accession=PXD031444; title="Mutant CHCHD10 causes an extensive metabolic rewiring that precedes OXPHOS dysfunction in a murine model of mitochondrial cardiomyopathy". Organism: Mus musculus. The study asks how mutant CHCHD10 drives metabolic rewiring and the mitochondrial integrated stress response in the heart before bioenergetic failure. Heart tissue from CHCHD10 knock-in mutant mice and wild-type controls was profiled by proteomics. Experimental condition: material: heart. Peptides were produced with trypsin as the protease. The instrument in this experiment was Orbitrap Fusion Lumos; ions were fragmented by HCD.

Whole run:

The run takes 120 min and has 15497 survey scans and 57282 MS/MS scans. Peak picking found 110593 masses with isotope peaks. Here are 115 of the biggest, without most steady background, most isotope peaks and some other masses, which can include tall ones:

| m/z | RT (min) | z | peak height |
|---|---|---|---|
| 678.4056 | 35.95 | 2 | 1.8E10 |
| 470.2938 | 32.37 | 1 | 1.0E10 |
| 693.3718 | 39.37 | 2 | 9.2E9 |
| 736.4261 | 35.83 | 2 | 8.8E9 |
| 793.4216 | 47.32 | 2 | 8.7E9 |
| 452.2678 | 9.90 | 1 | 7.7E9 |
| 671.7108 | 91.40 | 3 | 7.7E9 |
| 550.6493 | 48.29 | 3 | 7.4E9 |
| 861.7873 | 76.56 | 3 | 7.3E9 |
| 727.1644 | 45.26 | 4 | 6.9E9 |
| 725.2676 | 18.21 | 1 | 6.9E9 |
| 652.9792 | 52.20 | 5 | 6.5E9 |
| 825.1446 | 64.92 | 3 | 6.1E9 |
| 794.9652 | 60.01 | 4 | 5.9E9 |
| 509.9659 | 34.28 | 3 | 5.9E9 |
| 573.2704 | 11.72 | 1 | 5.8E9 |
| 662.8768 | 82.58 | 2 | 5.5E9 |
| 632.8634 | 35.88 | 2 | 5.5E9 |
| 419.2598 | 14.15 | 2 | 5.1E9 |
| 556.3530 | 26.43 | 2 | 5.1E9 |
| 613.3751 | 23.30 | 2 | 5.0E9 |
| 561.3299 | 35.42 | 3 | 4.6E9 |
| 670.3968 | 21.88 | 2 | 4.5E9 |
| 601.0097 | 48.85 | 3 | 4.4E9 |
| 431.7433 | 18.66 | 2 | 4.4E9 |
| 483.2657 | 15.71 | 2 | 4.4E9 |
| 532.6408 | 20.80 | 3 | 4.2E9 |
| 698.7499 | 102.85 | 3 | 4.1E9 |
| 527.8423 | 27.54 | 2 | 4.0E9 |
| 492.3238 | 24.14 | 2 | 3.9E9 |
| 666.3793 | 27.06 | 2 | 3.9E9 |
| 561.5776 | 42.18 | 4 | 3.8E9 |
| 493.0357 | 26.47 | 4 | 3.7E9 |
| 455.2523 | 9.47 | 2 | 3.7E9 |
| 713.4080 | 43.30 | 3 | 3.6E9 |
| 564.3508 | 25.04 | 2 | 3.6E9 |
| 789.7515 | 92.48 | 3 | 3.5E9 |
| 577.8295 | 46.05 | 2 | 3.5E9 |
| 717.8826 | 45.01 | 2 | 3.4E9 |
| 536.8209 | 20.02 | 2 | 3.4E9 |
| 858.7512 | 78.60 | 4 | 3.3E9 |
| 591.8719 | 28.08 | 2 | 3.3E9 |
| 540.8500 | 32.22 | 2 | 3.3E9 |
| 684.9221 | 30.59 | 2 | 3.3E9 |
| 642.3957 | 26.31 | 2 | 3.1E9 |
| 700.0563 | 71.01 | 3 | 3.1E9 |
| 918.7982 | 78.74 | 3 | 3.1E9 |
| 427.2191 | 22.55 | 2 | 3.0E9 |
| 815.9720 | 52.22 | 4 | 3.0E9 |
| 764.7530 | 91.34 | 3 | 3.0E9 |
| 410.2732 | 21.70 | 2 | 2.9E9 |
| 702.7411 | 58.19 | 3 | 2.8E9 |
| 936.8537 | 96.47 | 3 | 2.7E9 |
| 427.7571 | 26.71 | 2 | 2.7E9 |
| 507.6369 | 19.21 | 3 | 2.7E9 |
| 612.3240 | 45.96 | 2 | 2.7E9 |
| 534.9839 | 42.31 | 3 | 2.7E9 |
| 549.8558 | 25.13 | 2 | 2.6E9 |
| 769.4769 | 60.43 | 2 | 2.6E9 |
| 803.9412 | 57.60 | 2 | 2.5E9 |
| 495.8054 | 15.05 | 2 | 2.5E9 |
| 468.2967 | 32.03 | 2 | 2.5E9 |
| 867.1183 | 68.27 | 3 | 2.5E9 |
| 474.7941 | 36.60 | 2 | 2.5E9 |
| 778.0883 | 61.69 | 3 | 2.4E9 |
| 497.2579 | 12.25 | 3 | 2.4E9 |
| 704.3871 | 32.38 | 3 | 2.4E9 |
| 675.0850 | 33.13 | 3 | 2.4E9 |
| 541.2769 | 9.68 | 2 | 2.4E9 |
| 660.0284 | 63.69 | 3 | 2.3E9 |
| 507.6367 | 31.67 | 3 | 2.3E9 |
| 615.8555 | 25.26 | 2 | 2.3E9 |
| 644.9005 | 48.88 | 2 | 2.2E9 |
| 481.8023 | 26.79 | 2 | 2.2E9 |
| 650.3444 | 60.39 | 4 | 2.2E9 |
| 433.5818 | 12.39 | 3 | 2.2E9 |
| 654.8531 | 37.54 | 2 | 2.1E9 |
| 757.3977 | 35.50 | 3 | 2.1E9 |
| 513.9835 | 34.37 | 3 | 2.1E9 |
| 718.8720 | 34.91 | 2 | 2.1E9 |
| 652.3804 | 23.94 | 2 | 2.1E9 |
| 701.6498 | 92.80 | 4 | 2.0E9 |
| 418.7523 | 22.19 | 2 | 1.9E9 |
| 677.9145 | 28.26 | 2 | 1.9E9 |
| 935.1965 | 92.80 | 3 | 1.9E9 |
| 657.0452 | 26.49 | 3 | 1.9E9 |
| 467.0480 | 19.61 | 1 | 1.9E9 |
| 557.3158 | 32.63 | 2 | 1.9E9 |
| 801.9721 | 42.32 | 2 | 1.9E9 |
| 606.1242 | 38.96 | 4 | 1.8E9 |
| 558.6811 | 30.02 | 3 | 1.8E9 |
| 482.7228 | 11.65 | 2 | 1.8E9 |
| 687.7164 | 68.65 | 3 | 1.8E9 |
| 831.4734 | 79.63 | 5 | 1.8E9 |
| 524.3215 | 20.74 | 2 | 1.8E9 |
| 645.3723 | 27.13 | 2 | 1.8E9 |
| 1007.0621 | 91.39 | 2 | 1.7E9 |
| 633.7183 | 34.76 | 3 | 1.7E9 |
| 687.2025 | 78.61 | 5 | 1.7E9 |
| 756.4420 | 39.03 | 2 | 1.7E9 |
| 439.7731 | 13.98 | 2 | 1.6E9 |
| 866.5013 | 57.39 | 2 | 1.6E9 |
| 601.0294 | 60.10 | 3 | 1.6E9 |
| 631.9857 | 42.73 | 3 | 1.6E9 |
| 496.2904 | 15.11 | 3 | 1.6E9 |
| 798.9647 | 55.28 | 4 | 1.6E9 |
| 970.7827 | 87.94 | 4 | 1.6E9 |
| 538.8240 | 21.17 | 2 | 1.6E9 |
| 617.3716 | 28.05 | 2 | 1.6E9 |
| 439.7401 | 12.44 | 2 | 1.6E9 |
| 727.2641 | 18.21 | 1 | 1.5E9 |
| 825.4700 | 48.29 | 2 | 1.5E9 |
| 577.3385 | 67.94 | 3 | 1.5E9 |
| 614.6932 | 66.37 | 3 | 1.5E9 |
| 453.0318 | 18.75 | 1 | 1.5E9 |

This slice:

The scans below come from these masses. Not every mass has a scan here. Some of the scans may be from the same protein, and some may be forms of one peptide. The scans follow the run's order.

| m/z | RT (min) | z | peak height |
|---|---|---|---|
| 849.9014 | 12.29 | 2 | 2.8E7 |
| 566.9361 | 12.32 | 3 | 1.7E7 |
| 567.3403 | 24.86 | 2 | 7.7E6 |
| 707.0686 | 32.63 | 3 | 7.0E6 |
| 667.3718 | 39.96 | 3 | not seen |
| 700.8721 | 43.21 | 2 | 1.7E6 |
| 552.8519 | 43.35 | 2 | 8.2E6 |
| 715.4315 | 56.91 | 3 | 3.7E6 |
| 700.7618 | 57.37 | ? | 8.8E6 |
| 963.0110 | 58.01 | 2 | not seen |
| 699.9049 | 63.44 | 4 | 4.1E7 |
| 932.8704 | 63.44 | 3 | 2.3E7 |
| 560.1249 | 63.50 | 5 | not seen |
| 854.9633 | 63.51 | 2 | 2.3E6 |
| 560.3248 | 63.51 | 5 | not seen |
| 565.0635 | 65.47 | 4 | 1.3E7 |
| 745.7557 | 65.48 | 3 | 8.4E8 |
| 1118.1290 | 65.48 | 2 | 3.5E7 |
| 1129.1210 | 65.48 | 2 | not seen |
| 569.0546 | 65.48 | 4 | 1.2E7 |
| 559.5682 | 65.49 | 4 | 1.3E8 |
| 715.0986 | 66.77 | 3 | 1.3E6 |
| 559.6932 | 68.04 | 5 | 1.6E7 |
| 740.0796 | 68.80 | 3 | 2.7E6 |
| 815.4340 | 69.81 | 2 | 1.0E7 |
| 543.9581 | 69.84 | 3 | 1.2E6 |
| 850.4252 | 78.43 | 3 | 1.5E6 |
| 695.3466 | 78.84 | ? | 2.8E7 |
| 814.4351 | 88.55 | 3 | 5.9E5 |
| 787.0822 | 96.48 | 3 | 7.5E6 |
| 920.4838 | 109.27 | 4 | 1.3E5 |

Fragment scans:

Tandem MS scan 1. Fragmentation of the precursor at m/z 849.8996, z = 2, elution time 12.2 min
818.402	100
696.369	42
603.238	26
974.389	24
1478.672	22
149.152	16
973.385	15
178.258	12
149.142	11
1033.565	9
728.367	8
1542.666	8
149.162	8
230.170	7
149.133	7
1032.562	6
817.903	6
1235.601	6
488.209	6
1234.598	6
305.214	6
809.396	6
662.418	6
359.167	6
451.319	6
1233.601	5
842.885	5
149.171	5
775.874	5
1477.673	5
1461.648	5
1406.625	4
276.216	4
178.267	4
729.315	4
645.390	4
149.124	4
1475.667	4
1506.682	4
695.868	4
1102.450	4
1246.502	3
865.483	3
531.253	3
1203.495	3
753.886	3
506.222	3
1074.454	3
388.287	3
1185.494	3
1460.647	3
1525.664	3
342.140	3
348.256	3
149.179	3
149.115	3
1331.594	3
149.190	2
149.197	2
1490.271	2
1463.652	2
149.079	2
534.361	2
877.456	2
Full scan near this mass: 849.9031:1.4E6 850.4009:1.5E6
Fragment assignments: tag ion 305.21; b_6-17^2 342.14; y_1 451.32; b_4 488.21; y_2-64 534.36; b_5 603.24; y_3-64 662.42; parent-64^2 817.90; b_9 973.39; y_7-64 1032.56
Top candidate: (+42.01)-SDSRDPASDQM(+15.99)K(+304.21)
Confidence: strong

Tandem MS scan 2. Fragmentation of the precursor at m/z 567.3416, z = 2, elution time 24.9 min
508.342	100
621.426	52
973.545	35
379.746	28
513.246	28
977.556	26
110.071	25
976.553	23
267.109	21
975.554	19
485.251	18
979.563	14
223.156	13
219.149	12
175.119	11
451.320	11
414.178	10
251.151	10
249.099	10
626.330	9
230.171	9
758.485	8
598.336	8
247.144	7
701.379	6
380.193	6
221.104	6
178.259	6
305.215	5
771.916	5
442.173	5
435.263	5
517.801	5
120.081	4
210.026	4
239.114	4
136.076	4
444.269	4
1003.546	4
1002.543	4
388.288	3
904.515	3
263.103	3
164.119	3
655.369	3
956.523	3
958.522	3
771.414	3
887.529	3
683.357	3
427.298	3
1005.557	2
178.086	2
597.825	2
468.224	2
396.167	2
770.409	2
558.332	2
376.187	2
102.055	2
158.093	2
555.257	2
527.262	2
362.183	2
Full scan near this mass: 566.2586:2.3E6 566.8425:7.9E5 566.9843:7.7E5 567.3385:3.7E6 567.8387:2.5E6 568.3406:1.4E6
Fragment assignments: imm(E) 102.06; imm(H) 110.07; imm(F) 120.08; a_2 219.15; int(HI-28) 223.16; int(EH-28) 239.11; b_2 247.14; int(EH-18) 249.10; int(HI) 251.15; int(EH) 267.11; tag ion 305.22; int(EHI-18) 362.18; b_3 376.19; y_4^2 379.75; int(EHI) 380.19; int(FEH-18) 396.17; int(FEH) 414.18; y_5-18^2 435.26; y_5^2 444.27; y_1 451.32; a_4 485.25; y_2 508.34; b_4 513.25; y_6^2 517.80; int(FEHI) 527.26; parent-18^2 558.33; a_5 598.34; y_3 621.43; b_5 626.33; b_6 683.36; y_4 758.49; y_5 887.53
Top candidate: VFEHIGK(+304.21)
Confidence: strong

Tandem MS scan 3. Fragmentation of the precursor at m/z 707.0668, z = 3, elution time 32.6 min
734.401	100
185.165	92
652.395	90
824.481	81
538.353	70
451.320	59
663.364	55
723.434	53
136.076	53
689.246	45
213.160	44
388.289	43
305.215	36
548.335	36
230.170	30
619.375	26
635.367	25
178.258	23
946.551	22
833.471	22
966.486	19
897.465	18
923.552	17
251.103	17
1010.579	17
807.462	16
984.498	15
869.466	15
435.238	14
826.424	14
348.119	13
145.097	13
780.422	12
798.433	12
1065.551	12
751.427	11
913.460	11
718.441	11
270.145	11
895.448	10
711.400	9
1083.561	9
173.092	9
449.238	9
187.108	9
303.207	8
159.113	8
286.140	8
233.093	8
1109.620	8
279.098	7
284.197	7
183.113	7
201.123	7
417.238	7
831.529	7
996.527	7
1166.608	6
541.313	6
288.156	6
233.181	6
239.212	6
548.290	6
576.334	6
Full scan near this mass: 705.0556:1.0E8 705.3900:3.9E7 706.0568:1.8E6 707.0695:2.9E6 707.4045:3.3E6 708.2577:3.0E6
Fragment assignments: imm(Y) 136.08; int(TA-28) 145.10; int(SV-28) 159.11; int(TA) 173.09; int(VT-18) 183.11; a_2 185.17; int(SV) 187.11; int(VT) 201.12; b_2 213.16; int(YS-18) 233.09; int(YS) 251.10; int(SVT-18) 270.15; int(DY) 279.10; b_3 284.20; int(VAD) 286.14; int(SVT) 288.16; tag ion 305.22; y_1 451.32; y_2 538.35; int(DK(+304.21)) 548.34; int(ADK(+304.21)) 619.38; y_3-17 635.37; y_3 652.40; int(DK(+304.21)D) 663.36; int(K(+304.21)DY) 711.40; int(VADK(+304.21)) 718.44; y_4 723.43; b_11^2 734.40; int(K(+304.21)DYS) 798.43; y_5-17 807.46; y_5 824.48; b_13-17^2 826.42; b_5 831.53; y_6 923.55; b_6 946.55; y_7 1010.58; b_7 1109.62
Top candidate: IVADK(+304.21)DYSVTANSK(+304.21)
Confidence: very strong

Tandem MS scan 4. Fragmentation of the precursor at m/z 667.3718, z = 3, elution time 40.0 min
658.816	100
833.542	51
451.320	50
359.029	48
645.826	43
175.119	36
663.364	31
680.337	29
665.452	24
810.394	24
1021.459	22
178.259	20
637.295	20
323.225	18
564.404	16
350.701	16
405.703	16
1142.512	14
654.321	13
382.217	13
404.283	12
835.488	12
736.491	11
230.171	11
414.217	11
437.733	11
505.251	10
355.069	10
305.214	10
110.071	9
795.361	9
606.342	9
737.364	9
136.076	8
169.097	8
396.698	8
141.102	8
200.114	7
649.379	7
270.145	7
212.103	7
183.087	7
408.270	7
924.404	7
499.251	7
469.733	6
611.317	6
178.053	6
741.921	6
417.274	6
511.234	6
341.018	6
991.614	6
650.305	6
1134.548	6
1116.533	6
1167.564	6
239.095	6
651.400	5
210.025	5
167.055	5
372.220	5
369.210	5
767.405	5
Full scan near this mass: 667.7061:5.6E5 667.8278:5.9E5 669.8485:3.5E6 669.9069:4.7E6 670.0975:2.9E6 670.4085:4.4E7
Fragment assignments: int(PAT) 270.15; tag ion 305.21; b_1 404.28; y_5-18^2 408.27; y_5^2 417.27; y_1 451.32; y_2 564.40; b_3 606.34; b_4 663.36; y_3 665.45; y_4 736.49; b_5 810.39; y_5 833.54; y_7 991.61; b_9 1167.56
Top candidate: (+304.21)-VSDGM(+15.99)QASAPATLK(+304.21)
Confidence: very strong

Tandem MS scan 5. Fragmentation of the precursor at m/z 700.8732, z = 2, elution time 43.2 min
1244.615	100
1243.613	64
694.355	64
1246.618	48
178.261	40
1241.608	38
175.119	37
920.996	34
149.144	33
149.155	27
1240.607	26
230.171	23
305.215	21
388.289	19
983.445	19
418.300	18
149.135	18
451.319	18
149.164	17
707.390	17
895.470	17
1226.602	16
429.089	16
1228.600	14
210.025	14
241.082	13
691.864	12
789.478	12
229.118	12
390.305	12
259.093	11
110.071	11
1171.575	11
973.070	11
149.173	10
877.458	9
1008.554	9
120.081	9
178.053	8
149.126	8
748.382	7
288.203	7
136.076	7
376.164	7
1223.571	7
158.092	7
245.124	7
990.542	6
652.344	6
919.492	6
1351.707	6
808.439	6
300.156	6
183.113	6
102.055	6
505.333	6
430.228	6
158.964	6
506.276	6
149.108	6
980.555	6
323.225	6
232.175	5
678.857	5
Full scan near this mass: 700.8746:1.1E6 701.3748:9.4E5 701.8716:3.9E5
Fragment assignments: y_1-17 158.09; y_1 175.12; y_2-17 245.12; tag ion 305.22; y_3-17 376.16; a_1 390.31; b_1 418.30; b_2 505.33; y_4 506.28; parent-18^2 691.86; y_6 694.36; b_4 707.39; b_5 808.44; b_6-18 877.46; b_6 895.47; a_7 980.56; y_9 983.45; b_7-18 990.54; b_7 1008.55
Top candidate: (+304.21)-LSSDTSLMSR
Confidence: very strong

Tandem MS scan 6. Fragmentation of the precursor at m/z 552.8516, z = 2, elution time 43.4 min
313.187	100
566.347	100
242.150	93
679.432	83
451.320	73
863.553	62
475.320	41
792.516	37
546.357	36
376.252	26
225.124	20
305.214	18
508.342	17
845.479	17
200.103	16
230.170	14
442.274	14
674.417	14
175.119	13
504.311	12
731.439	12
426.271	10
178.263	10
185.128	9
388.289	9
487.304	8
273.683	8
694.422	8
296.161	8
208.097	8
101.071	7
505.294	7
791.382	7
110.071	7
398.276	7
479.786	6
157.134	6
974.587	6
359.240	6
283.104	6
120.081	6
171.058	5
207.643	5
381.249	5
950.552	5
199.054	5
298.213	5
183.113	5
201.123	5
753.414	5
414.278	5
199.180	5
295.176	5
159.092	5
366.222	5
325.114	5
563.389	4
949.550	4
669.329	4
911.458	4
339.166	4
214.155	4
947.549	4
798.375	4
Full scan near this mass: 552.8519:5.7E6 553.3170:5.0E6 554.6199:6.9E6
Fragment assignments: imm(Q) 101.07; int(AL-28) 157.13; int(AL) 185.13; int(QA) 200.10; a_2 214.16; b_2-17 225.12; b_2 242.15; b_3-18 295.18; b_3-17 296.16; int(ALL) 298.21; tag ion 305.21; b_3 313.19; a_4 398.28; b_4 426.27; y_1 451.32; y_6-18^2 487.30; y_2 566.35; y_3 679.43; y_4 792.52; y_5 863.55; y_6-17 974.59
Top candidate: IQALLDK(+304.21)
Confidence: very strong

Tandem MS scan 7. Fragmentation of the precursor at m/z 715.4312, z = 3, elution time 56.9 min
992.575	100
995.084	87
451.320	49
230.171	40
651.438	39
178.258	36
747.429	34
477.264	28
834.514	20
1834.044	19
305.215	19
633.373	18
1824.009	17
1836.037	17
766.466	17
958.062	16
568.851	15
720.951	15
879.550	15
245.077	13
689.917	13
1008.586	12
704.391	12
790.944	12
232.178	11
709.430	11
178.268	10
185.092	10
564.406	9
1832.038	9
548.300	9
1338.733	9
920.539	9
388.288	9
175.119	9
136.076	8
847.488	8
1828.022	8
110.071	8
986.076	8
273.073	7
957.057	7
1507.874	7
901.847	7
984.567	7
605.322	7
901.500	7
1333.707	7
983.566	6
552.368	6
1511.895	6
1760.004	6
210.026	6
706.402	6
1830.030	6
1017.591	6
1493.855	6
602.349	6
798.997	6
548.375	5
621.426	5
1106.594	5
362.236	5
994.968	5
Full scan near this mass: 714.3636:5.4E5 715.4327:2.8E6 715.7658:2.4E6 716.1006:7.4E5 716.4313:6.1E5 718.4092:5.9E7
Fragment assignments: tag ion 305.22; b_1 362.24; y_1 451.32; b_2 477.26; b_3 548.30; y_2 564.41; b_6^2 568.85; b_4 605.32; b_7^2 633.37; y_3 651.44; b_8^2 689.92; b_5 704.39; parent-18^3 709.43; y_7^2 720.95; b_9^2 747.43; y_4 766.47; b_10^2 790.94; y_9^2 799.00; y_10^2 834.51; b_11^2 847.49; y_5 879.55; y_6 1008.59; b_9 1493.86
Top candidate: (+304.21)-GDAGVK(+304.21)ELDSLK(+304.21)
Confidence: very strong

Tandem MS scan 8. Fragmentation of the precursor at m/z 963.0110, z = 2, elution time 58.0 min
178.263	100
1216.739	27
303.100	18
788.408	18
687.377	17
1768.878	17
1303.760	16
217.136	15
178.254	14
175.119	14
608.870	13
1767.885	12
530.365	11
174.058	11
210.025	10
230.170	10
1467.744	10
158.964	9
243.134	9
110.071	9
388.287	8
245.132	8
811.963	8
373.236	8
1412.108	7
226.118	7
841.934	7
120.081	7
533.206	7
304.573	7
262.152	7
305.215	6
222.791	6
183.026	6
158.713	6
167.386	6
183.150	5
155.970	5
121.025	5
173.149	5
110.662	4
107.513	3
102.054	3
Fragment assignments: imm(E) 102.05; imm(F) 120.08; b_1 174.06; y_1 175.12; y_2 262.15; b_2 303.10; tag ion 305.22; b_4-18 533.21; y_8^2 608.87; y_6 687.38; y_12^2 811.96; y_8 1216.74; y_9 1303.76
Top candidate: (+42.01)-MEFTASPK(+304.21)PQLSSR
Confidence: very strong

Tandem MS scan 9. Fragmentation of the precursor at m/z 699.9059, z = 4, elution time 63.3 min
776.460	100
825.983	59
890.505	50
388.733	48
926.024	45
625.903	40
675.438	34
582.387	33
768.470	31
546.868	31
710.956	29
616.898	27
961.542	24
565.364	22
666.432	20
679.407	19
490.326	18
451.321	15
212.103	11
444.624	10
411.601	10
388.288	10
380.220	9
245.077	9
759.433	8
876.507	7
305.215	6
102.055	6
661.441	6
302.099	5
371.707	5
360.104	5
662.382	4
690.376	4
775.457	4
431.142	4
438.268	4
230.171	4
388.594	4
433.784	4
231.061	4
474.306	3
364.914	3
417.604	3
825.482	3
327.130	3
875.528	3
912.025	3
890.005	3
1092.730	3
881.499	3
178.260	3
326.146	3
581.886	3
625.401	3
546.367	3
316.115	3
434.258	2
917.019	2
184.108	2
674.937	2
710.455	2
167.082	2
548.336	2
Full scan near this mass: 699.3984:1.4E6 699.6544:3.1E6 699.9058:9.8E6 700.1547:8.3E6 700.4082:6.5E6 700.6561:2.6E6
Fragment assignments: imm(E) 102.06; int(PN-28) 184.11; int(PN) 212.10; int(DD) 231.06; int(DE) 245.08; int(ADD) 302.10; tag ion 305.22; int(DEA) 316.12; int(PNN) 326.15; int(DDE) 360.10; y_4-17^2 380.22; y_4^2 388.73; int(ADDE) 431.14; b_2^2 433.78; b_1 434.26; y_5^2 438.27; y_1 451.32; b_3^2 490.33; b_4^2 546.87; y_2-17 548.34; y_2 565.36; b_5^2 582.39; b_6-18^2 616.90; b_6^2 625.90; y_3-17 662.38; b_7-18^2 666.43; b_7^2 675.44; y_3 679.41; b_8^2 710.96; y_4-17 759.43; b_9^2 768.47; y_4 776.46; b_10^2 825.98; y_5 875.53; b_11-18^2 881.50; b_11^2 890.51; b_12-18^2 917.02; b_12^2 926.02; b_13^2 961.54; b_4 1092.73
Top candidate: (+304.21)-EK(+304.21)LIASVADDEAAVPNNK(+304.21)
Confidence: very strong

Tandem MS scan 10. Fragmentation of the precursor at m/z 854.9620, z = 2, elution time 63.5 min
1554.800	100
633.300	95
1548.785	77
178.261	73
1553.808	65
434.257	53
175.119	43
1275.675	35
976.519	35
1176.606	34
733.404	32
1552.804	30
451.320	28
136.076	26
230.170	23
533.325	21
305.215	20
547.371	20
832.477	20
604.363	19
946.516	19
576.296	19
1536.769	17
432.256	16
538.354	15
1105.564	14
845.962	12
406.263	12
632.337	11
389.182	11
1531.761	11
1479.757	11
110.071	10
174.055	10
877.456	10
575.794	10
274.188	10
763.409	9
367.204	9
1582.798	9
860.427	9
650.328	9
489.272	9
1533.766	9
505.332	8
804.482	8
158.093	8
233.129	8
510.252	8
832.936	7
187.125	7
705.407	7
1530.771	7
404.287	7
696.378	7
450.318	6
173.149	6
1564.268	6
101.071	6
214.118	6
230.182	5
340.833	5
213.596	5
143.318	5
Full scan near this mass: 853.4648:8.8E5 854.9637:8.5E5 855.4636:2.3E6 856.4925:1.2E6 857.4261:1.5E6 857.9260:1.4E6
Fragment assignments: y_1-17 158.09; y_1 175.12; int(VN) 214.12; y_2 274.19; tag ion 305.22; int(LW(+31.99)G) 389.18; a_1 406.26; y_4 432.26; b_1 434.26; a_2 505.33; b_2 533.33; b_3 604.36; y_5-17 633.30; y_5 650.33; a_4 705.41; b_4 733.40; y_6 763.41; a_5 804.48; b_5 832.48; parent-18^2 845.96; y_7-17 860.43; y_7 877.46; b_6 946.52; y_8 976.52; y_9 1105.56; y_10 1176.61; y_11 1275.68
Top candidate: (+304.21)-EVAEVNLW(+31.99)GTVR
Confidence: strong

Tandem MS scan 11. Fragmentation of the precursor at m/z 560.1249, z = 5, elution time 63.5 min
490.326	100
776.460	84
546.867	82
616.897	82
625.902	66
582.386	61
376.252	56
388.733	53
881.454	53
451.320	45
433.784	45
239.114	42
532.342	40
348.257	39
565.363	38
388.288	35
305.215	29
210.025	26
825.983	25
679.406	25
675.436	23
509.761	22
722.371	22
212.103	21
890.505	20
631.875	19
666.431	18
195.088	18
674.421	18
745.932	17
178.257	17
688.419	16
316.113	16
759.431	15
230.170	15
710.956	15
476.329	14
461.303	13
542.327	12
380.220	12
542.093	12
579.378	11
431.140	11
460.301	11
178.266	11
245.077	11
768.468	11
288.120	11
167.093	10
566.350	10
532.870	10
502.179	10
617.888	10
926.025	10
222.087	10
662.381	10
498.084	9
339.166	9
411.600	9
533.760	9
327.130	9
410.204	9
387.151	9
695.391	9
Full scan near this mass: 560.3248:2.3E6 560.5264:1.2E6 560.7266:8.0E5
Same neutral mass as scan 9, at another charge and at about the same time. Recurring here: that scan's b_10^2, b_11^2, b_12^2, y_1, y_2, y_3, y_4 and y_4^2.
Fragment assignments: int(PN) 212.10; int(DE) 245.08; tag ion 305.22; int(DEA) 316.11; y_4-17^2 380.22; int(DEAA) 387.15; y_4^2 388.73; int(ADDE) 431.14; b_2^2 433.78; y_1 451.32; b_3^2 490.33; b_4^2 546.87; y_2 565.36; b_5^2 582.39; b_6-18^2 616.90; b_6^2 625.90; y_3-17 662.38; b_7-18^2 666.43; b_7^2 675.44; y_3 679.41; b_8^2 710.96; y_4-17 759.43; b_9^2 768.47; y_4 776.46; b_10^2 825.98; b_11^2 890.51; b_12^2 926.03
Top candidate: (+304.21)-EK(+304.21)LIASVADDEAAVPNNK(+304.21)
Confidence: very strong

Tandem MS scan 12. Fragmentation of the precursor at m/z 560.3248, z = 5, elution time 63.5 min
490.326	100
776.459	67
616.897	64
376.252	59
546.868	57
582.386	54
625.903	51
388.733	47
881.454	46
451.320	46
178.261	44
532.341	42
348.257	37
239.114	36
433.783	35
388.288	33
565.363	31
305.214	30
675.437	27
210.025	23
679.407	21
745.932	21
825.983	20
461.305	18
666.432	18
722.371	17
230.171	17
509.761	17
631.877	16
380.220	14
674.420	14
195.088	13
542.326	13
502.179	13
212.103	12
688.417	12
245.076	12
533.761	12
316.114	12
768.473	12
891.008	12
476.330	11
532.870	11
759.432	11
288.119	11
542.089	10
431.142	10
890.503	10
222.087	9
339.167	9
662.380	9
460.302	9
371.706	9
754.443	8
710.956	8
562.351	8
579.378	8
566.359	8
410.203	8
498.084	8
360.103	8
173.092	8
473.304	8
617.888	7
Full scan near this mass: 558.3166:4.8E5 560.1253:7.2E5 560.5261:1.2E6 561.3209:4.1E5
Fragment assignments: int(PN) 212.10; int(DE) 245.08; tag ion 305.21; int(DEA) 316.11; int(DDE) 360.10; y_4-17^2 380.22; y_4^2 388.73; int(ADDE) 431.14; b_2^2 433.78; y_1 451.32; b_3^2 490.33; b_4^2 546.87; y_2 565.36; b_5^2 582.39; b_6-18^2 616.90; b_6^2 625.90; y_3-17 662.38; b_7-18^2 666.43; b_7^2 675.44; y_3 679.41; b_8^2 710.96; y_4-17 759.43; b_9^2 768.47; y_4 776.46; b_10^2 825.98; b_11^2 890.50; b_11^2 iso1 891.01
Top candidate: (+304.21)-EK(+304.21)LIASVADDEAAVPNNK(+304.21) selected as M+1
Confidence: very strong

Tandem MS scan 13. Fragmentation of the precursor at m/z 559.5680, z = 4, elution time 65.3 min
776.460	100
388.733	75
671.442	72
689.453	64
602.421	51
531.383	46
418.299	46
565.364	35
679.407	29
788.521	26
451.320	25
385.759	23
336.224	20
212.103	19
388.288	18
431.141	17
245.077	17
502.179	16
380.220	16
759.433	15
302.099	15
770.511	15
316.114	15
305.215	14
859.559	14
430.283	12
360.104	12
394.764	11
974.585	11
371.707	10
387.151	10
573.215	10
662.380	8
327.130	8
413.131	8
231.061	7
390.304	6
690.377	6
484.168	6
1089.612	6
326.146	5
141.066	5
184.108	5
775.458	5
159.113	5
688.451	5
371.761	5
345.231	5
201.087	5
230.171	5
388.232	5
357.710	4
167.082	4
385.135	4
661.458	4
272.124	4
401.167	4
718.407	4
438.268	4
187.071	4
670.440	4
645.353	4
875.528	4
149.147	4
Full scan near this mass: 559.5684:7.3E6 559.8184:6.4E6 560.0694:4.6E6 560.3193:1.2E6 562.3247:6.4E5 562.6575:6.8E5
Compared with scan 11, this peptide measures about 561.35 Da lighter. Recurring here: scan 11's y_1, y_2, y_3, y_4 and y_4^2.
Fragment assignments: int(PN-28) 184.11; int(AD) 187.07; int(EA) 201.09; int(PN) 212.10; int(DD) 231.06; int(DE) 245.08; int(EAA) 272.12; int(ADD) 302.10; tag ion 305.22; int(DEA) 316.11; int(PNN) 326.15; int(DDE) 360.10; y_4-17^2 380.22; int(DEAA) 387.15; y_4^2 388.73; a_1 390.30; int(VADD) 401.17; b_1 418.30; int(ADDE) 431.14; y_5^2 438.27; y_1 451.32; b_2 531.38; y_2 565.36; b_3 602.42; a_4 661.46; y_3-17 662.38; b_4-18 671.44; y_3 679.41; b_4 689.45; y_4-17 759.43; b_5-18 770.51; y_4 776.46; b_5 788.52; b_6 859.56; y_5 875.53; b_7 974.59; b_8 1089.61
Top candidate: (+304.21)-LIASVADDEAAVPNNK(+304.21)
Confidence: very strong

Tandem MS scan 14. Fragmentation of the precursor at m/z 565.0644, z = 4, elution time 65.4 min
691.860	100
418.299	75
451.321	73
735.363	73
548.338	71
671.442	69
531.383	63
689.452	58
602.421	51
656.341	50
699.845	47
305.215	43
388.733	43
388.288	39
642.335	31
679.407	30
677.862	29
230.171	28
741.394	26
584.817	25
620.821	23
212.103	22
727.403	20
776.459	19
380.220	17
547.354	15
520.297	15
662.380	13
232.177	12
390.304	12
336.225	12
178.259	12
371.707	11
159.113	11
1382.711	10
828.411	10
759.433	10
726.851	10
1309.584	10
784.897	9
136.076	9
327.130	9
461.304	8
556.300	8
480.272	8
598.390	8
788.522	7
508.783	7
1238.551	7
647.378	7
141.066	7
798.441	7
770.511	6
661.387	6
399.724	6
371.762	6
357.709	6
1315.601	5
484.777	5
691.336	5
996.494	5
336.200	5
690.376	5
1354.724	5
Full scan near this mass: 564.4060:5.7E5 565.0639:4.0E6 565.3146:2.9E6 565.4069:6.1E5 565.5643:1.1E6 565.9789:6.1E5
Fragment assignments: none
Top candidate: no peptide assigned

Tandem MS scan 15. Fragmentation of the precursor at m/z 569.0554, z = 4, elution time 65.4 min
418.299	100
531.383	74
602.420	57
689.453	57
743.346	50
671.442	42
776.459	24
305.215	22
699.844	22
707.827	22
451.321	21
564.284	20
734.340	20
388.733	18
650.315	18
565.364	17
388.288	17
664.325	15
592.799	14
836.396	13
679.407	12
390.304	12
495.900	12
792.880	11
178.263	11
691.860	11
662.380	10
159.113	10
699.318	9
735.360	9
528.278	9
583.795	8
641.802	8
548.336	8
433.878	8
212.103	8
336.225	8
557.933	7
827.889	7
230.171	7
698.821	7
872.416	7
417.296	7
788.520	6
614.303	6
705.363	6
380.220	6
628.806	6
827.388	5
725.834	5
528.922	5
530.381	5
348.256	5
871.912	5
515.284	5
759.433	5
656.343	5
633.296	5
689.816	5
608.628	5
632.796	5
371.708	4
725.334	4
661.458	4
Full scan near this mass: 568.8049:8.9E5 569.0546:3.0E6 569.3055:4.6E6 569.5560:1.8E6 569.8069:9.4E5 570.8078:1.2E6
Against scan 13, the neutral mass is about 37.95 Da heavier. Shared peaks include scan 13's b_3, b_4, b_5, y_1, y_2, y_3, y_4 and y_4^2.
Fragment assignments: int(PN) 212.10; tag ion 305.22; y_4-17^2 380.22; y_4^2 388.73; a_1 390.30; b_1 418.30; y_1 451.32; b_2 531.38; y_2-17 548.34; y_2 565.36; y_8-18^2 583.80; y_8^2 592.80; b_3 602.42; y_9-17^2 641.80; y_9^2 650.32; a_4 661.46; y_3-17 662.38; b_4-18 671.44; y_3 679.41; b_4 689.45; y_10-18^2 698.82; y_10-17^2 699.32; y_10^2 707.83; y_11-18^2 734.34; y_11^2 743.35; y_4-17 759.43; y_4 776.46; b_5 788.52; y_12^2 792.88; y_13-18^2 827.39; y_13-17^2 827.89; y_13^2 836.40; y_14^2 871.91; y_14^2 iso1 872.42
Top candidate: (+304.21)-LIASVADDEAAVPNNK(+304.21) and a calcium ion in place of two protons (+37.947 Da), position not fixed by the fragments
Confidence: strong

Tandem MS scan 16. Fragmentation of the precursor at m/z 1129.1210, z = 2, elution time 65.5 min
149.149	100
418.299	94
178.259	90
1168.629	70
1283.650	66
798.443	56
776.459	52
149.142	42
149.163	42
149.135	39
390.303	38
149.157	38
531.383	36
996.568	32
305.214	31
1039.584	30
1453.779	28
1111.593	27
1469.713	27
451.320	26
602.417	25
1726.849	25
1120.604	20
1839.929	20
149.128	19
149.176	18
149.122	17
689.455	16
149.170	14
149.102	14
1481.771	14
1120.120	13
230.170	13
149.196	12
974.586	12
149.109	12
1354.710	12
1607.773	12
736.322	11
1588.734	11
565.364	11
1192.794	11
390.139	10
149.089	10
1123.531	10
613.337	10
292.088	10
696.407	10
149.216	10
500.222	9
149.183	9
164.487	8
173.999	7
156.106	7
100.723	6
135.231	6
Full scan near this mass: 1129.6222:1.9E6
Compared with scan 13, the neutral mass is about 21.98 Da heavier. Recurring here: scan 13's b_1, b_2, b_3, b_4, b_7, y_1, y_2 and y_4.
Fragment assignments: tag ion 305.21; a_1 390.30; b_1 418.30; y_1 451.32; b_2 531.38; y_2 565.36; b_3 602.42; b_4 689.46; y_4 776.46; b_7 974.59; parent-18^2 1120.12; parent-17^2 1120.60; y_8 1168.63; y_9 1283.65; a_12 1453.78; y_11 1469.71; b_12 1481.77; y_14 1726.85; y_15 1839.93
Top candidate: (+304.21)-LIASVADDEAAVPNNK(+304.21) plus a sodium ion in place of a proton (+21.982 Da), site not determined
Confidence: strong

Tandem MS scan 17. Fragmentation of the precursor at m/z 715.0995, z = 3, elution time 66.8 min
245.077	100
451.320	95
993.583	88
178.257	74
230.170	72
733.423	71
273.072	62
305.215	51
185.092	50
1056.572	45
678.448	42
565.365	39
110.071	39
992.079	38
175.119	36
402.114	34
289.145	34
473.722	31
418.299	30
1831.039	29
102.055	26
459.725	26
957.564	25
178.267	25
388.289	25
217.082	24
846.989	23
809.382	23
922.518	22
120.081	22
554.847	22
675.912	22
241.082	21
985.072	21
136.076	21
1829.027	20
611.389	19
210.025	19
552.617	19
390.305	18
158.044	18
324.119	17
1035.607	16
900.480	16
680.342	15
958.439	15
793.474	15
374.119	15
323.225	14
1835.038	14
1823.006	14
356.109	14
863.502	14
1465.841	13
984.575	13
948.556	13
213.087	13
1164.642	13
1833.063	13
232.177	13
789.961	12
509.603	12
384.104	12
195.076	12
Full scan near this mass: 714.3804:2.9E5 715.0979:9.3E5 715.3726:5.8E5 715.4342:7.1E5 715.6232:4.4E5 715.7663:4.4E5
Fragment assignments: imm(E) 102.06; tag ion 305.22; a_1 390.31; b_1 418.30; y_1 451.32; b_4^2 554.85; y_2 565.37; b_5^2 611.39; b_6^2 675.91; y_3 678.45; b_7^2 733.42; b_8^2 789.96; y_4 793.47; b_9^2 846.99; y_9^2 863.50; y_5 922.52; y_6 1035.61; y_7 1164.64; b_7 1465.84
Top candidate: (+304.21)-IK(+304.21)EELEDLNK(+304.21)
Confidence: very strong

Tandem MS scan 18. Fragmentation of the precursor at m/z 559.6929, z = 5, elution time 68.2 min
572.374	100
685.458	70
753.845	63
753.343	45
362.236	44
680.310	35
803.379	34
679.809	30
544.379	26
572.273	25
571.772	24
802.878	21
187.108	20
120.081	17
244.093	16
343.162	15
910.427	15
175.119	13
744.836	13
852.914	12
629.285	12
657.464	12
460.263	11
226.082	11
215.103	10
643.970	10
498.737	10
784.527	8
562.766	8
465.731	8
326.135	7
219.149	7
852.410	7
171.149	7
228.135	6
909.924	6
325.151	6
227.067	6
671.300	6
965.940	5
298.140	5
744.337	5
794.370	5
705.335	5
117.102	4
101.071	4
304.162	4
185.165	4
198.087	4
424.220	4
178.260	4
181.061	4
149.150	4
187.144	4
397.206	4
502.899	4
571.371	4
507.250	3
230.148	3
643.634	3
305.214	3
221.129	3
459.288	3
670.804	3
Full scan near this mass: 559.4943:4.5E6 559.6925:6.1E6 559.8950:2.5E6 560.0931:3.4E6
Fragment assignments: imm(Q) 101.07; imm(F) 120.08; y_1 175.12; y_2 304.16; tag ion 305.21; int(VQD) 343.16; b_1 362.24; b_2 459.29; y_3 460.26; y_7^2 465.73; a_3 544.38; b_3 572.37; a_4 657.46; b_4 685.46; y_5-17 705.34; b_5 784.53
Top candidate: (+304.21)-GPLLVQDVVFTDEM(+15.99)AHFDRER
Confidence: strong

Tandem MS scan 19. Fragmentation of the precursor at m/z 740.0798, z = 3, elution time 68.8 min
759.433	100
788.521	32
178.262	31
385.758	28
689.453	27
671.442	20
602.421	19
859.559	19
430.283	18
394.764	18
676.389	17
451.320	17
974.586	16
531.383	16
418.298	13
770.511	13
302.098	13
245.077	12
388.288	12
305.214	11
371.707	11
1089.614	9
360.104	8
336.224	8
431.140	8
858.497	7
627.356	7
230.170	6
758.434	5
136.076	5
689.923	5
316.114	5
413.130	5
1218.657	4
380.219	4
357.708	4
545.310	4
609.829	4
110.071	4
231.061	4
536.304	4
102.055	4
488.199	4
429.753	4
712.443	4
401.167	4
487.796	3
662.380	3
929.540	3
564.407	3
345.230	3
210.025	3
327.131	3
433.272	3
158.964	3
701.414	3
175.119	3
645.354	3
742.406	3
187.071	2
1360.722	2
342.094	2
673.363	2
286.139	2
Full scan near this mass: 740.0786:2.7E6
Fragment assignments: imm(E) 102.06; int(AD) 187.07; int(DD) 231.06; int(DE) 245.08; int(VAD) 286.14; int(ADD) 302.10; tag ion 305.21; int(DEA) 316.11; int(DDE-18) 342.09; int(DDE) 360.10; y_4-17^2 371.71; y_4^2 380.22; int(VADD) 401.17; b_1 418.30; y_5^2 429.75; int(ADDE) 431.14; y_1 451.32; b_2 531.38; b_3 602.42; y_3-17 645.35; y_3 662.38; b_4-18 671.44; b_4 689.45; y_4-17 742.41; y_4 759.43; b_5-18 770.51; b_5 788.52; y_5 858.50; b_6 859.56; y_6 929.54; b_7 974.59; b_8 1089.61; b_9 1218.66; b_11 1360.72
Top candidate: (+304.21)-LIASVADDEAAVPNN(-17.03)K(+304.21)
Confidence: very weak
Not ruled out: (+304.21)-LIASVADDEAAVPN(-17.03)NK(+304.21) (very weak)

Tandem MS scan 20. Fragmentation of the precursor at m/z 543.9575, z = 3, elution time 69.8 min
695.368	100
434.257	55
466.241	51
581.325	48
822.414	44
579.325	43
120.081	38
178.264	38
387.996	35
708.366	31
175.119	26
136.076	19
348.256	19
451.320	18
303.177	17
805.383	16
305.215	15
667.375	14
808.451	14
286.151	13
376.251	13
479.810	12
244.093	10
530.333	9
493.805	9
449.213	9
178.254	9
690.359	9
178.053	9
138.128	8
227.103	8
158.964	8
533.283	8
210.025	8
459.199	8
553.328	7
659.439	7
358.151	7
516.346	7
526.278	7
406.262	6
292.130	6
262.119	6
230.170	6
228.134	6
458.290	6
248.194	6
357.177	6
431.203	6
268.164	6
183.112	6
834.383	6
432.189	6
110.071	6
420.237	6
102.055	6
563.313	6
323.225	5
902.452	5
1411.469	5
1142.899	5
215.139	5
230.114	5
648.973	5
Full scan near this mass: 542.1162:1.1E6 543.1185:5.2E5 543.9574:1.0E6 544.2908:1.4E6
Fragment assignments: imm(E) 102.06; imm(F) 120.08; imm(Y) 136.08; y_1 175.12; int(NL) 228.13; int(NE) 244.09; int(FN) 262.12; y_2-17 286.15; int(YQ) 292.13; y_2 303.18; tag ion 305.22; int(LNE) 357.18; a_1 406.26; b_1 434.26; y_3-17 449.21; y_3 466.24; a_2 553.33; b_2-18 563.31; y_4 579.33; b_2 581.33; a_3 667.38; y_5-18 690.36; b_3 695.37; y_5 708.37; y_6-17 805.38; b_4 808.45; y_6 822.41
Top candidate: (+304.21)-EFNLNELYQR
Confidence: very strong

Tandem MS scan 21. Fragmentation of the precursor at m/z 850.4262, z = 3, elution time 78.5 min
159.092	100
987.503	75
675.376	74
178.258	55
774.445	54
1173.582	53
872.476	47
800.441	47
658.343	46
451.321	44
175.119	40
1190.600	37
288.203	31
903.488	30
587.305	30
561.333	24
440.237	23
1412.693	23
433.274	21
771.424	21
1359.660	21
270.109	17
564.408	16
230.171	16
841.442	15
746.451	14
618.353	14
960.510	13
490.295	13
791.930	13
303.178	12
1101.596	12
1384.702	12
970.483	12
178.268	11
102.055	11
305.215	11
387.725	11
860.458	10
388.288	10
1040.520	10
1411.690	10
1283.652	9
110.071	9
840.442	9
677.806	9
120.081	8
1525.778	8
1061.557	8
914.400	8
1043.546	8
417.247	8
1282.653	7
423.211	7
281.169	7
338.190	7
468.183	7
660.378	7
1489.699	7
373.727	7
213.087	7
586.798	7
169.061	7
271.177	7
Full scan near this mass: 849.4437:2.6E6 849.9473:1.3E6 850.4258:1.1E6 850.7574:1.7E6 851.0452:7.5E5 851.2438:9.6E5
Fragment assignments: imm(E) 102.06; imm(H) 110.07; imm(F) 120.08; imm(W) 159.09; y_1 175.12; y_2 303.18; tag ion 305.22; y_3-17 423.21; b_1 433.27; y_3 440.24; b_2 490.30; b_3 561.33; y_4 587.31; b_4 618.35; y_5 658.34; b_5 675.38; a_6 746.45; y_6 771.42; b_6 774.45; y_7 872.48; b_7 903.49; b_8 960.51; y_8-17 970.48; y_8 987.50; b_9-18 1043.55; b_9 1061.56; y_9 1173.58; b_10 1190.60; y_10 1359.66
Top candidate: (+304.21)-QGAGGVEGTEWWDTLAFHQR
Confidence: very strong

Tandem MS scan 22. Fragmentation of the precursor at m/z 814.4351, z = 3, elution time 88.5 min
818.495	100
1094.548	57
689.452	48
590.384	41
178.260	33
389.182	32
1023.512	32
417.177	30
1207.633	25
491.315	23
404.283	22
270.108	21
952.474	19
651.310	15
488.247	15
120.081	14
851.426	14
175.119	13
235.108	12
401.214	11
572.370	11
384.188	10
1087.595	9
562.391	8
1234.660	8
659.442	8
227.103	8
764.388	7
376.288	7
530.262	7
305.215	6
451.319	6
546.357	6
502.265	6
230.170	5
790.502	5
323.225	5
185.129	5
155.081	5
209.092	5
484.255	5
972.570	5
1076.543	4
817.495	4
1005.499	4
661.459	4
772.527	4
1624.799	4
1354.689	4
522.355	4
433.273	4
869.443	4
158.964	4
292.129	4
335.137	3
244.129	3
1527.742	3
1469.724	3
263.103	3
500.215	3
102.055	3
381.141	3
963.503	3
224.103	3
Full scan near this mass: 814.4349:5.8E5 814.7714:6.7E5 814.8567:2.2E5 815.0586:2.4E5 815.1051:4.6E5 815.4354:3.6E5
Fragment assignments: imm(E) 102.06; imm(F) 120.08; int(PG) 155.08; y_1 175.12; int(IA) 185.13; int(EP-18) 209.09; int(EP) 227.10; int(N(+0.98)F-28) 235.11; int(AAT) 244.13; int(N(+0.98)F) 263.10; int(PGN(+0.98)) 270.11; tag ion 305.22; a_1 376.29; y_3-17 384.19; y_3 401.21; b_1 404.28; int(PGN(+0.98)F) 417.18; y_4 488.25; b_2 491.32; int(PGN(+0.98)FI) 530.26; a_3 562.39; b_3-18 572.37; b_3 590.38; y_5 651.31; a_4 661.46; b_4 689.45; y_6 764.39; a_5 790.50; b_5 818.50; y_7 851.43; y_8 952.47; b_7 972.57; y_9-18 1005.50; y_9 1023.51; y_10-18 1076.54; b_8 1087.60; y_10 1094.55; y_11 1207.63; b_9 1234.66; y_12 1354.69; y_13 1469.72
Top candidate: (+304.21)-VSVVEPGN(+0.98)FIAATSLYSPER
Confidence: very strong

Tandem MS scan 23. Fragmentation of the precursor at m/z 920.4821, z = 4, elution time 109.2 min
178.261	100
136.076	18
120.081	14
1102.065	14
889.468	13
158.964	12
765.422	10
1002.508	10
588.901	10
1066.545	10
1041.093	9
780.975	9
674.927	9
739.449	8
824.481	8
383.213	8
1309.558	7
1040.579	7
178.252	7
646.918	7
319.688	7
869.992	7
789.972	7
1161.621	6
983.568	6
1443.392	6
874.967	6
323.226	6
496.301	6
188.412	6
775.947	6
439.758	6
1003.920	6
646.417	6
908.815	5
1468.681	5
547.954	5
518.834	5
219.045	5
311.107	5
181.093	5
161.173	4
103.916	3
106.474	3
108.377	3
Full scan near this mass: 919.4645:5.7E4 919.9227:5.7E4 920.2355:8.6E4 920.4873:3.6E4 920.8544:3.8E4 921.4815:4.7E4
Fragment assignments: imm(Y) 136.08; b_5^2 588.90; b_6^2 646.42; b_6^2 iso1 646.92; b_7^2 674.93; b_8^2 739.45; b_9-18^2 780.98; b_9^2 789.97; b_10^2 869.99; b_13^2 1040.58
Top candidate: (+304.21)-K(+304.21)QVVIDGETC(+57.02)LLDILDTAGQEEYSAM(+15.99)R
Confidence: strong

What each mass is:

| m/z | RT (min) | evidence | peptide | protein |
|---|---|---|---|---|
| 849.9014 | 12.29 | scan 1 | (+42.01)-SDSRDPASDQM(+15.99)K(+304.21) | Cat |
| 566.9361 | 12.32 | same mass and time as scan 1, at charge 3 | (+42.01)-SDSRDPASDQM(+15.99)K(+304.21) | Cat |
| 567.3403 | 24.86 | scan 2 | VFEHIGK(+304.21) | Cat |
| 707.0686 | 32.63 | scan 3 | IVADK(+304.21)DYSVTANSK(+304.21) | Ldhb |
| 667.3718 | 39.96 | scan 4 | (+304.21)-VSDGM(+15.99)QASAPATLK(+304.21) | Cspg4 |
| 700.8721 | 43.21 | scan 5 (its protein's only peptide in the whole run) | (+304.21)-LSSDTSLMSR | Tap2 (rests on one peptide) |
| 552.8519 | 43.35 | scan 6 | IQALLDK(+304.21) | Cat |
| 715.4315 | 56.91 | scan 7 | (+304.21)-GDAGVK(+304.21)ELDSLK(+304.21) | Bdh1 |
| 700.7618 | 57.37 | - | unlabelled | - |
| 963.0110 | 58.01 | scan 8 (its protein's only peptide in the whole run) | (+42.01)-MEFTASPK(+304.21)PQLSSR | Tbx20 (rests on one peptide) |
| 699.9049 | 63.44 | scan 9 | (+304.21)-EK(+304.21)LIASVADDEAAVPNNK(+304.21) | Ldhb |
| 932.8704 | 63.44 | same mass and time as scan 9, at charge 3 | (+304.21)-EK(+304.21)LIASVADDEAAVPNNK(+304.21) | Ldhb |
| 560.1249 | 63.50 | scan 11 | (+304.21)-EK(+304.21)LIASVADDEAAVPNNK(+304.21) | Ldhb |
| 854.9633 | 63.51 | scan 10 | (+304.21)-EVAEVNLW(+31.99)GTVR | Bdh1 |
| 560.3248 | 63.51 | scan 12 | (+304.21)-EK(+304.21)LIASVADDEAAVPNNK(+304.21) selected as M+1 | Ldhb |
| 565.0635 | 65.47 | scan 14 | unlabelled | - |
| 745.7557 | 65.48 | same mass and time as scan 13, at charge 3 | (+304.21)-LIASVADDEAAVPNNK(+304.21) | Ldhb |
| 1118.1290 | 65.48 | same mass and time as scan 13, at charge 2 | (+304.21)-LIASVADDEAAVPNNK(+304.21) | Ldhb |
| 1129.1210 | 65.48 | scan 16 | (+304.21)-LIASVADDEAAVPNNK(+304.21) with a sodium ion in place of a proton (+21.982 Da) (unlocalised) | Ldhb |
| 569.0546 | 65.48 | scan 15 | (+304.21)-LIASVADDEAAVPNNK(+304.21) and a calcium ion in place of two protons (+37.947 Da), position not fixed by the fragments | Ldhb |
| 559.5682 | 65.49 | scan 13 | (+304.21)-LIASVADDEAAVPNNK(+304.21) | Ldhb |
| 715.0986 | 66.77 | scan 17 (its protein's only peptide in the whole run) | (+304.21)-IK(+304.21)EELEDLNK(+304.21) | Stx2 (rests on one peptide) |
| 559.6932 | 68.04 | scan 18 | (+304.21)-GPLLVQDVVFTDEM(+15.99)AHFDRER | Cat |
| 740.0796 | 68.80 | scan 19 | (+304.21)-LIASVADDEAAVPNN(-17.03)K(+304.21) (only a guess) | Ldhb, if the peptide is right |
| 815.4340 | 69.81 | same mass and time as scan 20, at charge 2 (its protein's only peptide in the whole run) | (+304.21)-EFNLNELYQR | Tmx2 (rests on one peptide) |
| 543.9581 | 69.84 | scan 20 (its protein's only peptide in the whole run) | (+304.21)-EFNLNELYQR | Tmx2 (rests on one peptide) |
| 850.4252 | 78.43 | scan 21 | (+304.21)-QGAGGVEGTEWWDTLAFHQR | Cspg4 |
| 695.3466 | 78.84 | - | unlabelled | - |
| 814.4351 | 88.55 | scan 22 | (+304.21)-VSVVEPGN(+0.98)FIAATSLYSPER | Bdh1 |
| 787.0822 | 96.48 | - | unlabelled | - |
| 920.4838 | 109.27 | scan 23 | (+304.21)-K(+304.21)QVVIDGETC(+57.02)LLDILDTAGQEEYSAM(+15.99)R | Hras (or a close relative) |

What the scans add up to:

- Scans 1, 2, 6 and 18: 4 peptides of Catalase (Cat, P24270). These scans cover residues 2-13, 48-68, 99-105 and 493-499 of its 527 residues.
- Scans 3, 9, 11, 12, 13, 15 and 16: 3 peptides of L-lactate dehydrogenase B chain (Ldhb, P16125). These scans cover residues 6-23 and 78-91 of its 334 residues. Scan 19 may belong here too.
- Scans 4 and 21: 2 peptides of Chondroitin sulfate proteoglycan 4 (Cspg4, Q8VHY0). These scans cover residues 643-656 and 716-735 of its 2327 residues.
- Scans 7, 10 and 22: 3 peptides of D-beta-hydroxybutyrate dehydrogenase, mitochondrial (Bdh1, Q80XN0). These scans cover residues 92-103, 163-174 and 233-252 of its 343 residues.